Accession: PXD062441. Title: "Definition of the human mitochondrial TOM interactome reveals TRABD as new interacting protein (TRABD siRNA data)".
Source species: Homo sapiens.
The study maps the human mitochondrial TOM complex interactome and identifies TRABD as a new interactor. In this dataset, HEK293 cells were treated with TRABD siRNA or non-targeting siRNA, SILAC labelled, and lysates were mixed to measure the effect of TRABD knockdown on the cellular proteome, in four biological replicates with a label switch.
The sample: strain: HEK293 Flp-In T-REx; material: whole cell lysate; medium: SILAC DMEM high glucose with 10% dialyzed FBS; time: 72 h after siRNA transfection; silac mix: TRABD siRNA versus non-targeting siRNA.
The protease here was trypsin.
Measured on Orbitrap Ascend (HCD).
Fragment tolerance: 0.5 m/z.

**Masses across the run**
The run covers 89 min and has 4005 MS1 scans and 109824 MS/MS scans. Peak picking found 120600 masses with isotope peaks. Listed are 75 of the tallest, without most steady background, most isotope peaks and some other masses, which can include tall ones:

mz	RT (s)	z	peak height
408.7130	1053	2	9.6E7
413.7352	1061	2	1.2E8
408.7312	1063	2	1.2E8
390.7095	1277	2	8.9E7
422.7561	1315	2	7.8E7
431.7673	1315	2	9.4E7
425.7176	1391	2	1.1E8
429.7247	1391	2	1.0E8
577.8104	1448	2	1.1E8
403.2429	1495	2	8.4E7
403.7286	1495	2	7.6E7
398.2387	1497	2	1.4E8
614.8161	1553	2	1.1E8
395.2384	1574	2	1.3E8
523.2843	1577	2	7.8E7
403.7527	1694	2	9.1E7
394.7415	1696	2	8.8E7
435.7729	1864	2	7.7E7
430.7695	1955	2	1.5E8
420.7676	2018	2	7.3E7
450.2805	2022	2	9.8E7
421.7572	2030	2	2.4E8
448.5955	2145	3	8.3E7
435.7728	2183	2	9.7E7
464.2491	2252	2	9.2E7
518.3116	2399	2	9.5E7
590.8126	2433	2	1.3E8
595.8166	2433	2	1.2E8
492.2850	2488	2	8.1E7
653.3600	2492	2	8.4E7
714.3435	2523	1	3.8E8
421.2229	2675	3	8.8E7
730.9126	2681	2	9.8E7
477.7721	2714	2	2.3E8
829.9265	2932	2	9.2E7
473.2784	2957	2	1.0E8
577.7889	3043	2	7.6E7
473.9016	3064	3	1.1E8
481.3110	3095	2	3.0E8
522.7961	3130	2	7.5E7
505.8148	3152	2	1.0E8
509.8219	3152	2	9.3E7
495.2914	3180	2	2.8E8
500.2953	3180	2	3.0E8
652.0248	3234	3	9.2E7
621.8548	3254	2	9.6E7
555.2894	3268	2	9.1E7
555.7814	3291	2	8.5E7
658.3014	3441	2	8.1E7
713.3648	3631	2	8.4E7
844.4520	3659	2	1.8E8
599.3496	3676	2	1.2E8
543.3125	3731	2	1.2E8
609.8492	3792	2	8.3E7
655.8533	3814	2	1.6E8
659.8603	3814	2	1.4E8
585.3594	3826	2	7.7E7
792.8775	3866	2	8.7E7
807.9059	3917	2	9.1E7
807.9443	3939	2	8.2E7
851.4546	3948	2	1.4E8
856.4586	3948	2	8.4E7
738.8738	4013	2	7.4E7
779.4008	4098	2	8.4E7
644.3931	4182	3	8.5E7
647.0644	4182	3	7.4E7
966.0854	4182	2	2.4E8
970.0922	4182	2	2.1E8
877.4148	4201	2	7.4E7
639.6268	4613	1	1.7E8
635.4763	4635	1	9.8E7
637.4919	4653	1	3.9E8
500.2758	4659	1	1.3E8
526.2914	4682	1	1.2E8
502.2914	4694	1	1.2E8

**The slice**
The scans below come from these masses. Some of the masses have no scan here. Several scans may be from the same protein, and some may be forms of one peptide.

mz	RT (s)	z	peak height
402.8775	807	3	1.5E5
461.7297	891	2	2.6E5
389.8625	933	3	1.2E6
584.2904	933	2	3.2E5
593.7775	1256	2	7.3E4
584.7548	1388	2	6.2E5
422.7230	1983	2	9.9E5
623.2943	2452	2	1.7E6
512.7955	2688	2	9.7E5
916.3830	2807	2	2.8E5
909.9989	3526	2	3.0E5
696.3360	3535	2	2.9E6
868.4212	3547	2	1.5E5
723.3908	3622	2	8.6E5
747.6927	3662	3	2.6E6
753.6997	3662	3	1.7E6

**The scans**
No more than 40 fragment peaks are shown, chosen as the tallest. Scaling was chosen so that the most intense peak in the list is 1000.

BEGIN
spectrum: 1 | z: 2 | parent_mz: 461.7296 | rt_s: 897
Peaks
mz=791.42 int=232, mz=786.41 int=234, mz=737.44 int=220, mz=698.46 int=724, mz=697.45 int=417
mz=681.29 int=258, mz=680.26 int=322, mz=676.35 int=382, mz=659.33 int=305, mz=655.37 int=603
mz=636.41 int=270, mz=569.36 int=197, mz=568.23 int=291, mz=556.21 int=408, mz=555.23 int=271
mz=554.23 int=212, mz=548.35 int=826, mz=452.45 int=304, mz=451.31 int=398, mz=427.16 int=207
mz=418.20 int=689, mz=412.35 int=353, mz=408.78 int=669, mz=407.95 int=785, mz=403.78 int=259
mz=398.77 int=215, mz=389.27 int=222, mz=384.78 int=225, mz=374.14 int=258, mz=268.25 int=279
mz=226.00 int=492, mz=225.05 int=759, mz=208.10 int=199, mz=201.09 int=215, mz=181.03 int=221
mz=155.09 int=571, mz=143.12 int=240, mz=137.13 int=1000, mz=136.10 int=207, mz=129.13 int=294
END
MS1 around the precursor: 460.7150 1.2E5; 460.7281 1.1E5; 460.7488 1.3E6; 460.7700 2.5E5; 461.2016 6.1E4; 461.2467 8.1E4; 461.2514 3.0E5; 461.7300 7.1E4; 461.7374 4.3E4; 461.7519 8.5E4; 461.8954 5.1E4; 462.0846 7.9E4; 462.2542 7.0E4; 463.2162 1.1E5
Possible peptides:
1. MDQPPQAK[Label:13C(6)15N(2)] - confident, 99%
Assignments:
137.13,y1-H2O
155.09,y1
208.10,y2-H2O
451.31,y4
548.35,y5
676.35,y6
791.42,y7

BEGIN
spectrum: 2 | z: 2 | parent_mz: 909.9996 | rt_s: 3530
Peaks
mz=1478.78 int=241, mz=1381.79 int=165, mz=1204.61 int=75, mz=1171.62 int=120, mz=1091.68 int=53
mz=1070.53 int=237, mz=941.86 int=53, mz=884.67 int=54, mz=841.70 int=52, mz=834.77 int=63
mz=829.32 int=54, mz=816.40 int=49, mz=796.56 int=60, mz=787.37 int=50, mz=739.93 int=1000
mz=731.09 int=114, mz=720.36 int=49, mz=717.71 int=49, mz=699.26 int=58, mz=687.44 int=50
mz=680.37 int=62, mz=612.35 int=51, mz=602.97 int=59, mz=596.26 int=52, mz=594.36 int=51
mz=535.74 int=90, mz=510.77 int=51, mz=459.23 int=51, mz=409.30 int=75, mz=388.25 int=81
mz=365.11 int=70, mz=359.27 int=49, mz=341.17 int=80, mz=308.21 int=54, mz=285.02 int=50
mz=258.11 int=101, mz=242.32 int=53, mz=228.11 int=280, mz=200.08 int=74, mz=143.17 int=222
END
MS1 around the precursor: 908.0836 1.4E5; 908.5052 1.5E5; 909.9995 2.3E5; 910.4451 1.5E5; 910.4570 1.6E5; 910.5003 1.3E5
Possible peptides:
1. [Carbamidomethyl]-LGLPPLTPEQQEALQK - likely, 65%
Assignments:
143.17,a1
200.08,a2
228.11,b2
258.11,y2-NH3
341.17,b3
388.25,y3
459.23,y4
535.74,y9++
731.09,y13-H2O++
739.93,y13++
796.56,y14++
1070.53,y9
1171.62,y10
1381.79,y12
1478.78,y13

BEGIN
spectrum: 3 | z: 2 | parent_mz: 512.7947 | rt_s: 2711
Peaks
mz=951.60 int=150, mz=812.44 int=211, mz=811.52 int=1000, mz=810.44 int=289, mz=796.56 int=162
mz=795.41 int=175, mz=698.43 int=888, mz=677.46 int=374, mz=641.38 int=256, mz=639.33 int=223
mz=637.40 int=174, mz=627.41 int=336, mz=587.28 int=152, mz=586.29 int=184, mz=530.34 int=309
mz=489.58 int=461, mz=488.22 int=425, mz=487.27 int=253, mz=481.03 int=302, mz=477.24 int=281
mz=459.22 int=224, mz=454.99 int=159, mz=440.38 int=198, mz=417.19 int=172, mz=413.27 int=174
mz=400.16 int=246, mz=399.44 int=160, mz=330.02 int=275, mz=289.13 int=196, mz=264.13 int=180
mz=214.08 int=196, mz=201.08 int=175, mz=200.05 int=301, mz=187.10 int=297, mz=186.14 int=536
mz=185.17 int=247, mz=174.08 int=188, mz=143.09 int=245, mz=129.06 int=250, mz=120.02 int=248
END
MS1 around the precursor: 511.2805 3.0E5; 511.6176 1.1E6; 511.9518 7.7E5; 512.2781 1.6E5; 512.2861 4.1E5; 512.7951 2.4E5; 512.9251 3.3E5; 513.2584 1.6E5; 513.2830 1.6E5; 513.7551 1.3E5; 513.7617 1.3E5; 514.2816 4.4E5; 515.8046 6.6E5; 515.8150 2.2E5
Possible peptides:
1. NVIAPLMTR[Label:13C(6)15N(4)] - confident, 99%
Assignments:
185.17,y1
186.14,a2
214.08,b2
400.16,y3-NH3
417.19,y3
477.24,b5-H2O
530.34,y4
627.41,y5
698.43,y6
811.52,y7
812.44,y7 isotope

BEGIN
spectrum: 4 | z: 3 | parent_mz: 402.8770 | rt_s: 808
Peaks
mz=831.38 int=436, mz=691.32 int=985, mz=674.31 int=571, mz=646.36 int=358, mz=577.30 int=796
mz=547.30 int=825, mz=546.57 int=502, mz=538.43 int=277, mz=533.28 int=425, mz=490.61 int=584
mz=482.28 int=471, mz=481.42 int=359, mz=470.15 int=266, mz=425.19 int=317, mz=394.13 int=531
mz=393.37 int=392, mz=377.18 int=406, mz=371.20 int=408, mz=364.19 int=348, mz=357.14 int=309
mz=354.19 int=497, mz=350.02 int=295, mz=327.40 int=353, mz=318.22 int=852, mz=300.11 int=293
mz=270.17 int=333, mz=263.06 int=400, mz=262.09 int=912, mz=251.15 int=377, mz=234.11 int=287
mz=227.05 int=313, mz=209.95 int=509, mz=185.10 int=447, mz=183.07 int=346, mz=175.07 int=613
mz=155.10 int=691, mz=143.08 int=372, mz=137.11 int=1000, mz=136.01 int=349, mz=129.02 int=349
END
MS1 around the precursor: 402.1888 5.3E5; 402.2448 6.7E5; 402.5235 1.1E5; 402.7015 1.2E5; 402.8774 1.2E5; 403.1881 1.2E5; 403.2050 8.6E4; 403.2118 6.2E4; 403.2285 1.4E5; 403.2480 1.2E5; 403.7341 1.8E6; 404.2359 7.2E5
Possible peptides:
1. ILHENTQTDK[Label:13C(6)15N(2)] - confident, 99%
Assignments:
137.11,y1-H2O
155.10,y1
227.05,b2
270.17,y2
364.19,b3
371.20,y3
490.61,y8++
538.43,y9-H2O++
547.30,y9++

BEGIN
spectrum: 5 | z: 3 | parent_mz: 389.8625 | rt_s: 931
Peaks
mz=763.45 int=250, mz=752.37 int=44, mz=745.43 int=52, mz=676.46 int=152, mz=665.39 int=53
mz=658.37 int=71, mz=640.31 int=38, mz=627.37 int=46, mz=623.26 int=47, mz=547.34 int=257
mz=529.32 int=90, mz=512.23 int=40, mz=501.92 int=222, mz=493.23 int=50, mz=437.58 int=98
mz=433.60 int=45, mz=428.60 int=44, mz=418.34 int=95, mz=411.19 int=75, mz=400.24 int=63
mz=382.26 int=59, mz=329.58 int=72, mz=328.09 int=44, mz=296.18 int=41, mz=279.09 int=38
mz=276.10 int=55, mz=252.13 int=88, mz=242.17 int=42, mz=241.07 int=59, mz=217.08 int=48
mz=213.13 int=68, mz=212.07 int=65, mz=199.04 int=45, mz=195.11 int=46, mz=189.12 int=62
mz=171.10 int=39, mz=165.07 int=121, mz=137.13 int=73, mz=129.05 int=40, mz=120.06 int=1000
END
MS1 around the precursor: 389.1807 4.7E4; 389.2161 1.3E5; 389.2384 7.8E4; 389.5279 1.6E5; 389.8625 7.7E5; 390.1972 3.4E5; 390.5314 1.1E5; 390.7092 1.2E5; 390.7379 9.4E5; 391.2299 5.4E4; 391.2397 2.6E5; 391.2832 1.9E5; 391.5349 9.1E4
Possible peptides:
1. FQESEER[Label:13C(6)15N(4)]PK[Label:13C(6)15N(2)] - confident, 99%
Assignments:
120.06,imm. F
137.13,y1-H2O
252.13,y2
276.10,b2
382.26,y6++
418.34,y3
501.92,y8-H2O++
529.32,y4-H2O
547.34,y4
658.37,y5-H2O
676.46,y5
745.43,y6-H2O
763.45,y6

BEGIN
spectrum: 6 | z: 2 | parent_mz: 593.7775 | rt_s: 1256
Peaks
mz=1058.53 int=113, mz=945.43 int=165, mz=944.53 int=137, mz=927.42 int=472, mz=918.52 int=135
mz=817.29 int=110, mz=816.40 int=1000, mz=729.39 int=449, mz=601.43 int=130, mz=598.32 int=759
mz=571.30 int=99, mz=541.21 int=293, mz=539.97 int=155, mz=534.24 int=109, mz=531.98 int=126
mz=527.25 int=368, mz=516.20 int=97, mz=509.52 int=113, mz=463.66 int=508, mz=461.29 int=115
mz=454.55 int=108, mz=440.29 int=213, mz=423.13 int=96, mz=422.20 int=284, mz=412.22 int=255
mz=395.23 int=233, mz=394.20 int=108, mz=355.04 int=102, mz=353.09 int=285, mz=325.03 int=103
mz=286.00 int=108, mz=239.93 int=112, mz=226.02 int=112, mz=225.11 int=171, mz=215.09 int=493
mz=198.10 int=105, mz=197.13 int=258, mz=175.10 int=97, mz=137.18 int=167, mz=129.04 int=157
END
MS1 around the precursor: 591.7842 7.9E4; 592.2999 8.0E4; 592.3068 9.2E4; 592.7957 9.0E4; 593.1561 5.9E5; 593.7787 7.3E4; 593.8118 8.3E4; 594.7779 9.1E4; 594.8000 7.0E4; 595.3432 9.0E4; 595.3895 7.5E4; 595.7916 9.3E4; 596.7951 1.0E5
Possible peptides:
1. ELQSMADQEK[Label:13C(6)15N(2)] - confident, 99%
Assignments:
137.18,y1-H2O
215.09,a2
225.11,b2-H2O
394.20,y3-H2O
395.23,y3-NH3
412.22,y3
440.29,b4-H2O
527.25,y4
571.30,b5-H2O
598.32,y5
729.39,y6
816.40,y7
817.29,y7 isotope
927.42,y8-NH3
944.53,y8

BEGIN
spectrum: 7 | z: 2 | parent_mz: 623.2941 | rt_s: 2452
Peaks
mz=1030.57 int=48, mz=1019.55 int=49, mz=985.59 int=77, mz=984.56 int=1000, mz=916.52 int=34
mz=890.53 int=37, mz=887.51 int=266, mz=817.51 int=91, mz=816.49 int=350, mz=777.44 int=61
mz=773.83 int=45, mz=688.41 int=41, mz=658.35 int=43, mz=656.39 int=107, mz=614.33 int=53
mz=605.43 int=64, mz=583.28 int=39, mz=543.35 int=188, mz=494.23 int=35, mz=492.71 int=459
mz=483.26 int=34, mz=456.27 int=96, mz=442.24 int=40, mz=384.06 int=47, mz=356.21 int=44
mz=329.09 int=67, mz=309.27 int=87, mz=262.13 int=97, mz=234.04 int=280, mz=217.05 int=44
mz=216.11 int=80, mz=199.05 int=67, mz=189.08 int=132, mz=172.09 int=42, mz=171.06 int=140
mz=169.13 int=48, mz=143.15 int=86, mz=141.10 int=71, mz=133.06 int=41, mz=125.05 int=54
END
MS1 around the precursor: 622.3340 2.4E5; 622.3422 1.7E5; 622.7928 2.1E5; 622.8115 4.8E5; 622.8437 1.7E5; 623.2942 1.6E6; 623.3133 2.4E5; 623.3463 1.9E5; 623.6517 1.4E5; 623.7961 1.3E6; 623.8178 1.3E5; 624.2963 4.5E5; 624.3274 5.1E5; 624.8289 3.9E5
Possible peptides:
1. C[Carbamidomethyl]TPAC[Carbamidomethyl]ISFGPK[Label:13C(6)15N(2)] - confident, 99%
Assignments:
133.06,a1
234.04,a2
262.13,b2
309.27,y3
456.27,y4
492.71,y9++
543.35,y5
614.33,precursor-H2O++
656.39,y6
816.49,y7
817.51,y7 isotope
887.51,y8
984.56,y9
985.59,y9 isotope

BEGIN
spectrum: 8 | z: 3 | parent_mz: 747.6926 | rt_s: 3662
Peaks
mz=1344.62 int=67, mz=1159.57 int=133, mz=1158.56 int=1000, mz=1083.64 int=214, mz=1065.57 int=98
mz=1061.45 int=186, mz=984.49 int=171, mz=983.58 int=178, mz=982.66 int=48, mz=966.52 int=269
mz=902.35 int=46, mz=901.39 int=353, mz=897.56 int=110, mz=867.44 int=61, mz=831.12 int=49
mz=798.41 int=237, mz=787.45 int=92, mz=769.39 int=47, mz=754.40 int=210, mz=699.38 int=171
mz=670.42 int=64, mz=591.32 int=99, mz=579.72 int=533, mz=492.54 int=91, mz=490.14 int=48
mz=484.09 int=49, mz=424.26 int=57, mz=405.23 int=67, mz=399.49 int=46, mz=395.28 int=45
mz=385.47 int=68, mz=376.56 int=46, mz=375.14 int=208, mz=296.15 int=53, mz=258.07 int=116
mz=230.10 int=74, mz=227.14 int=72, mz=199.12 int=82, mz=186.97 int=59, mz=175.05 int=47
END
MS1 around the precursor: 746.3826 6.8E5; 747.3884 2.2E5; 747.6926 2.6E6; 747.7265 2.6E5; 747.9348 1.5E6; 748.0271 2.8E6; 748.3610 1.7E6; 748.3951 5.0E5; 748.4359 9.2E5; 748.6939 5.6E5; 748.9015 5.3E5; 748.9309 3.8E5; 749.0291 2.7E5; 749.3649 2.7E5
Possible peptides:
1. KPVVDC[Carbamidomethyl]VVSVPC[Carbamidomethyl]FYTDAER - confident, 99%
Assignments:
175.05,y1
296.15,y5++
375.14,y3
424.26,b4
490.14,y4
492.54,b9++
579.72,y9++
591.32,y5
699.38,b6
754.40,y6
798.41,b7
867.44,b15-H2O++
897.56,b8
901.39,y7
902.35,y7 isotope
966.52,b9-H2O
1061.45,y8
1065.57,b10-H2O
1083.64,b10
1158.56,y9
1159.57,y9 isotope
1344.62,y11

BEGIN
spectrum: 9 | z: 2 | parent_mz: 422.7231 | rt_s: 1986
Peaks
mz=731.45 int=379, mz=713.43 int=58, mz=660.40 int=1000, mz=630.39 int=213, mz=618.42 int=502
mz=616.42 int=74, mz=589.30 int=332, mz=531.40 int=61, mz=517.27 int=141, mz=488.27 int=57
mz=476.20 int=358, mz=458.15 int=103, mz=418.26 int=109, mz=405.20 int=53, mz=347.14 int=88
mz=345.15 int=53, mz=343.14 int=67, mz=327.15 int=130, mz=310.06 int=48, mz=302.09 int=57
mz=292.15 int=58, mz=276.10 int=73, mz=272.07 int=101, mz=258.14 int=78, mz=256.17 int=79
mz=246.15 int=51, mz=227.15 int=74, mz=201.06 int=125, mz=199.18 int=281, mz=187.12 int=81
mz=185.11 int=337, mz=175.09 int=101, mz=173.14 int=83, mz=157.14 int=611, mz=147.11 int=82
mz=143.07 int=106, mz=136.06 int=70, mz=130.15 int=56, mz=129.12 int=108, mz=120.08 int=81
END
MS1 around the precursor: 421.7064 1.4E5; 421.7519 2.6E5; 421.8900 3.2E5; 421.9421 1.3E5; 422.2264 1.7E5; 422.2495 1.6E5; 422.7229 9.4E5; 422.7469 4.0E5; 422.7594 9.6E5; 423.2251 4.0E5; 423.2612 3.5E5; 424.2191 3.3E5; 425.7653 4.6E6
Possible peptides:
1. ALAIMC[Carbamidomethyl]R[Label:13C(6)15N(4)] - confident, 99%
Assignments:
157.14,a2
185.11,y1 or b2
256.17,b3
327.15,y2-H2O
345.15,y2
458.15,y3-H2O
476.20,y3
589.30,y4
660.40,y5

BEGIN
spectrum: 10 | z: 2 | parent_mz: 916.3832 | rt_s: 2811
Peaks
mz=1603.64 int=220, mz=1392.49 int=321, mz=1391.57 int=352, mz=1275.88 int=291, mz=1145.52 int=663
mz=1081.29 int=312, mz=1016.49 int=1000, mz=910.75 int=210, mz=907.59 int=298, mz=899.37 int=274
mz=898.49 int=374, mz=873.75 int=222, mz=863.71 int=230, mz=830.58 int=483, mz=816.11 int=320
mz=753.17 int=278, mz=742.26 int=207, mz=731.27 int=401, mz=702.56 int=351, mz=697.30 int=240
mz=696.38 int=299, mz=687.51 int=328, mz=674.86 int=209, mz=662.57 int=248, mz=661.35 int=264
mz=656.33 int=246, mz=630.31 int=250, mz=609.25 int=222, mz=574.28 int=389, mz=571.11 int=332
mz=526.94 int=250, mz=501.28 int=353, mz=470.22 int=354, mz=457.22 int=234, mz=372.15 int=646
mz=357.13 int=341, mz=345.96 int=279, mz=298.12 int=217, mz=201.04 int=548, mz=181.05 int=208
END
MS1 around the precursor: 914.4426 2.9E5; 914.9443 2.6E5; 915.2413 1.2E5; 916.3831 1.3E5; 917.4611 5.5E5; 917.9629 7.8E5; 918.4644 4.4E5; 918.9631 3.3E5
Possible peptides:
1. DIDDDLEGEVTEEC[Carbamidomethyl]GK[Label:13C(6)15N(2)] - confident, 99%
Assignments:
201.04,a2
372.15,y3
501.28,y4
574.28,b5
630.31,y5
687.51,y12++ or b6
731.27,y6
816.11,b7
830.58,y7
907.59,precursor-H2O++
1016.49,y9
1145.52,y10
1603.64,y14

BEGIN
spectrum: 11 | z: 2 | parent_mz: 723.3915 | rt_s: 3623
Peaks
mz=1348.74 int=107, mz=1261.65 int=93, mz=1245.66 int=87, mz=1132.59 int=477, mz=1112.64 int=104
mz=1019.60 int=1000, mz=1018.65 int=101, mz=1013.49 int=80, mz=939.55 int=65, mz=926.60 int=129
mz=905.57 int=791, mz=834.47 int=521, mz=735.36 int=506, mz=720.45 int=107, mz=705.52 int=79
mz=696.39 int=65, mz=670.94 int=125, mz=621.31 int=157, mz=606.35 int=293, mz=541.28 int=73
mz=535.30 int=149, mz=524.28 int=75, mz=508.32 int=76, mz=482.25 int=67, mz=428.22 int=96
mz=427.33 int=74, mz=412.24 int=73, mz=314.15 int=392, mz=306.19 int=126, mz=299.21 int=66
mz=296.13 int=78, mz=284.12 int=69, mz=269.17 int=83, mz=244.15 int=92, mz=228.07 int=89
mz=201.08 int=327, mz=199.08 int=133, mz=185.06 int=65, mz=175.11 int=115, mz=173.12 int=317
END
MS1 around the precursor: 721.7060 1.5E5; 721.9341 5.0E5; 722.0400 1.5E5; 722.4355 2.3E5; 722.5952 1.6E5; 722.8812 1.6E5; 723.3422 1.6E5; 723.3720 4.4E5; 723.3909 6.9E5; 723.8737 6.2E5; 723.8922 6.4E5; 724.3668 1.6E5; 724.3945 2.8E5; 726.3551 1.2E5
Possible peptides:
1. SLLINAVEASC[Carbamidomethyl]IR - confident, 99%
Assignments:
173.12,a2
175.11,y1
201.08,b2
296.13,b3-H2O
314.15,b3
427.33,b4
524.28,b5-NH3
535.30,y4
541.28,b5
606.35,y5
670.94,y12-H2O++
735.36,y6
834.47,y7
905.57,y8
1019.60,y9
1132.59,y10
1245.66,y11

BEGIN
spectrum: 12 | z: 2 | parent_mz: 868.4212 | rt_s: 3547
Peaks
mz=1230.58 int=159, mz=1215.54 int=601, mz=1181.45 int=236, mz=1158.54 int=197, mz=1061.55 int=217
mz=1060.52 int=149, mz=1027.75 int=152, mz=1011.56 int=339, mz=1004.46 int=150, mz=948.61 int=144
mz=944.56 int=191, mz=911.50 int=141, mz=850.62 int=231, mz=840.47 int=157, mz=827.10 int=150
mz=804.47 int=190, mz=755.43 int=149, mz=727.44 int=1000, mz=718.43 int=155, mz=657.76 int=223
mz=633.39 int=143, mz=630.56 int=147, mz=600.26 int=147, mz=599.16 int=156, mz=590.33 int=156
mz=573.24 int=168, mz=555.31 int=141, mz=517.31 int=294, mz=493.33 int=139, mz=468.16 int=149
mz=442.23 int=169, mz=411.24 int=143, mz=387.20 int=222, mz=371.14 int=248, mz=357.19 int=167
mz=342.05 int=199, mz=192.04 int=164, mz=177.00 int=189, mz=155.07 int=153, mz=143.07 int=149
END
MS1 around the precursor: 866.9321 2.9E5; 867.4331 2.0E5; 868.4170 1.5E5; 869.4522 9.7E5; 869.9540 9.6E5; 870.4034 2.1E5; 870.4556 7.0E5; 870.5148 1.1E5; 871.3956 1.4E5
Possible peptides:
1. YTQQGFGNLPIC[Carbamidomethyl]MAK[Label:13C(6)15N(2)] - confident, 99%
Assignments:
155.07,y1
357.19,y3
493.33,a4
517.31,y4
630.56,y5
727.44,y6
840.47,y7
1011.56,y9
1158.54,y10
1215.54,y11

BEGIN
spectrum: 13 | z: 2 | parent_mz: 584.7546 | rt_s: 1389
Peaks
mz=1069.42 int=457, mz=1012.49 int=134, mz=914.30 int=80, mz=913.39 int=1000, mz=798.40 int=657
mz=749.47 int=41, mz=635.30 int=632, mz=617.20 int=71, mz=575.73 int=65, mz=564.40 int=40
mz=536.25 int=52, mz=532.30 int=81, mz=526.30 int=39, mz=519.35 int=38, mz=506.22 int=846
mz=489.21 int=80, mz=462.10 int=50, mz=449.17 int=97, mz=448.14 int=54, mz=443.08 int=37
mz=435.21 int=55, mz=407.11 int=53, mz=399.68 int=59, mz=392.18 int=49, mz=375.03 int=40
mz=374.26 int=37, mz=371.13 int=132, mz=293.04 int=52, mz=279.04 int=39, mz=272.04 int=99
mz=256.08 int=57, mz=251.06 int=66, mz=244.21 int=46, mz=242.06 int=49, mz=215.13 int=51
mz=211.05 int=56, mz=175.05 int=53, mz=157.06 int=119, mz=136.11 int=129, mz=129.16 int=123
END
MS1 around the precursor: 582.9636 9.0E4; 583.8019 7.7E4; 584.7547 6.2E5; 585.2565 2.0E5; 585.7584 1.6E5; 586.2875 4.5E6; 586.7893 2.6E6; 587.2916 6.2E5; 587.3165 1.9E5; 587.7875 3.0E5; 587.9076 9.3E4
Possible peptides:
1. VGVDYEGGGC[Carbamidomethyl]R - confident, 99%
Assignments:
129.16,a2
136.11,imm. Y
157.06,b2
175.05,y1
256.08,b3
371.13,b4
374.26,y3-H2O
375.03,y3-NH3
392.18,y3
399.68,y7++
449.17,y4
489.21,y5-NH3
506.22,y5
575.73,precursor-H2O++
617.20,y6-H2O
635.30,y6
798.40,y7
913.39,y8
914.30,y8 isotope
1012.49,y9
1069.42,y10

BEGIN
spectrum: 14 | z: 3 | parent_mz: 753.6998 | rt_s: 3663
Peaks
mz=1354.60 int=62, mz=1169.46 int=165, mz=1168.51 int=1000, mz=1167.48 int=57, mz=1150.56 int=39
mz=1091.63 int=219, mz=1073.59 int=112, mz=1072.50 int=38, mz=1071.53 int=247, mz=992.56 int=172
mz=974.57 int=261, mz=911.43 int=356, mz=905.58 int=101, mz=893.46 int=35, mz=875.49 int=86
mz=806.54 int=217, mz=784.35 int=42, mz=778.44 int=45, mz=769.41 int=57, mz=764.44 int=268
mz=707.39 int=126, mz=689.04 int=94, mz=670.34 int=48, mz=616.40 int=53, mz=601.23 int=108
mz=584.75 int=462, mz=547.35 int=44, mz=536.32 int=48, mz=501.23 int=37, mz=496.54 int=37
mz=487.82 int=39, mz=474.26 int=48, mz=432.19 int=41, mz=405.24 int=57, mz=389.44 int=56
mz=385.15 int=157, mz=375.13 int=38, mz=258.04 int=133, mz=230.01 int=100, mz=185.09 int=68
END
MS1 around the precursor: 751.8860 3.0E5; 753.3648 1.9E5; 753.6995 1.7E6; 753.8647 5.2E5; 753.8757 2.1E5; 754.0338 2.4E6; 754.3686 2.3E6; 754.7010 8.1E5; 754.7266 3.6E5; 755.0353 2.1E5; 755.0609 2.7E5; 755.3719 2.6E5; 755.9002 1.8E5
Possible peptides:
1. K[Label:13C(6)15N(2)]PVVDC[Carbamidomethyl]VVSVPC[Carbamidomethyl]FYTDAER[Label:13C(6)15N(4)] - confident, 99%
Assignments:
185.09,y1
385.15,y3
432.19,b4
487.82,b9-H2O++
536.32,y8++
547.35,b5
584.75,y9++
601.23,y5
707.39,b6
764.44,y6
778.44,a7
806.54,b7
893.46,y7-H2O
905.58,b8
911.43,y7
974.57,b9-H2O
992.56,b9
1071.53,y8
1072.50,y8 isotope
1073.59,b10-H2O
1091.63,b10
1150.56,y9-H2O
1168.51,y9
1169.46,y9 isotope
1354.60,y11

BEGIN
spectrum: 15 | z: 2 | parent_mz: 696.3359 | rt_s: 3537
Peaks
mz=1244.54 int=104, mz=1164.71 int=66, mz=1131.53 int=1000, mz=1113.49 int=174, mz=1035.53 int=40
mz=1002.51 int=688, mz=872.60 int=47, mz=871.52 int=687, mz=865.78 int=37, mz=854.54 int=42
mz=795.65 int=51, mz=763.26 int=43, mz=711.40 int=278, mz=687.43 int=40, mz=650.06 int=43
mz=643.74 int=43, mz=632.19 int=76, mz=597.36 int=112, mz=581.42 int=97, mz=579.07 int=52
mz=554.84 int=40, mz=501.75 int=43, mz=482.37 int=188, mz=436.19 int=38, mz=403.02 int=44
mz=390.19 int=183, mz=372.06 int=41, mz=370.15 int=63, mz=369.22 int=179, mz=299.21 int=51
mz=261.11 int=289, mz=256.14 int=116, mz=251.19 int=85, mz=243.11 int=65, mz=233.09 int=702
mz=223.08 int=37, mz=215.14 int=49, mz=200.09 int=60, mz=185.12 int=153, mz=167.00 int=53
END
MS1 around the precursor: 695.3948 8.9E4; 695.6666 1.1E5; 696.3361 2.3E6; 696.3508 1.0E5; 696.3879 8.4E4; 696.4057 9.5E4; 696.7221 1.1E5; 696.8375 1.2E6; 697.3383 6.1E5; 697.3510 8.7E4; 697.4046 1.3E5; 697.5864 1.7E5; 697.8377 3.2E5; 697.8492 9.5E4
Possible peptides:
1. FLEMC[Carbamidomethyl]NDLLAR[Label:13C(6)15N(4)] - confident, 99%
Assignments:
185.12,y1
233.09,a2
243.11,b2-H2O
256.14,y2
261.11,b2
299.21,y5++
369.22,y3
370.15,y3 isotope
372.06,b3-H2O
390.19,b3
436.19,y7++
482.37,y4
501.75,y8++
597.36,y5
687.43,precursor-H2O++
711.40,y6
854.54,y7-NH3
871.52,y7
872.60,y7 isotope
1002.51,y8
1113.49,y9-H2O
1131.53,y9
1244.54,y10

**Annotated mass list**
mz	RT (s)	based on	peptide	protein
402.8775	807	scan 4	ILHENTQTDK[Label:13C(6)15N(2)]	MTHFD1L
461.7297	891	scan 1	MDQPPQAK[Label:13C(6)15N(2)]	HSPA4
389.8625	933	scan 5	FQESEER[Label:13C(6)15N(4)]PK[Label:13C(6)15N(2)]	HSPA4
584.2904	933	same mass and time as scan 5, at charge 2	FQESEER[Label:13C(6)15N(4)]PK[Label:13C(6)15N(2)]	HSPA4
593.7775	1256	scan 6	ELQSMADQEK[Label:13C(6)15N(2)]	PYCR2
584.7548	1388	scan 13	VGVDYEGGGC[Carbamidomethyl]R	PLOD1
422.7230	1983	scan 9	ALAIMC[Carbamidomethyl]R[Label:13C(6)15N(4)]	PUF60
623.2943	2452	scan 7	C[Carbamidomethyl]TPAC[Carbamidomethyl]ISFGPK[Label:13C(6)15N(2)]	HSPA4
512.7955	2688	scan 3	NVIAPLMTR[Label:13C(6)15N(4)]	PLOD1
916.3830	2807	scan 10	DIDDDLEGEVTEEC[Carbamidomethyl]GK[Label:13C(6)15N(2)]	PUF60
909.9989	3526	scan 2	[Carbamidomethyl]-LGLPPLTPEQQEALQK (uncertain)	PUF60, if the peptide is right
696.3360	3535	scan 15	FLEMC[Carbamidomethyl]NDLLAR[Label:13C(6)15N(4)]	HSPA4
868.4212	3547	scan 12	YTQQGFGNLPIC[Carbamidomethyl]MAK[Label:13C(6)15N(2)]	MTHFD1L
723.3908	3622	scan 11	SLLINAVEASC[Carbamidomethyl]IR	PYCR2 (or a close relative)
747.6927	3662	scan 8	KPVVDC[Carbamidomethyl]VVSVPC[Carbamidomethyl]FYTDAER	HSPA4
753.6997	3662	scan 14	K[Label:13C(6)15N(2)]PVVDC[Carbamidomethyl]VVSVPC[Carbamidomethyl]FYTDAER[Label:13C(6)15N(4)]	HSPA4

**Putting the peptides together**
- Scans 1, 5, 7, 8, 14 and 15: 5 peptides of Heat shock 70 kDa protein 4 (HSPA4, P34932). These scans cover residues 34-44, 135-153, 306-316, 561-568 and 689-697 of its 840 residues.
- Scans 3 and 13: 2 peptides of Procollagen-lysine,2-oxoglutarate 5-dioxygenase 1 (PLOD1, Q02809). These scans cover residues 402-410 and 671-681 of its 727 residues.
- Scans 4 and 12: 2 peptides of Monofunctional C1-tetrahydrofolate synthase, mitochondrial (MTHFD1L, Q6UB35). These scans cover residues 507-516 and 895-909 of its 978 residues.
- Scans 6 and 11: 2 peptides of Pyrroline-5-carboxylate reductase 2 (PYCR2, Q96C36). These scans cover residues 252-264 and 267-276 of its 320 residues. 1 of the peptides could also come from a close relative.
- Scans 9 and 10: 2 peptides of Poly(U)-binding-splicing factor PUF60 (PUF60, Q9UHX1). These scans cover residues 124-130 and 474-489 of its 559 residues. Scan 2 may belong here too.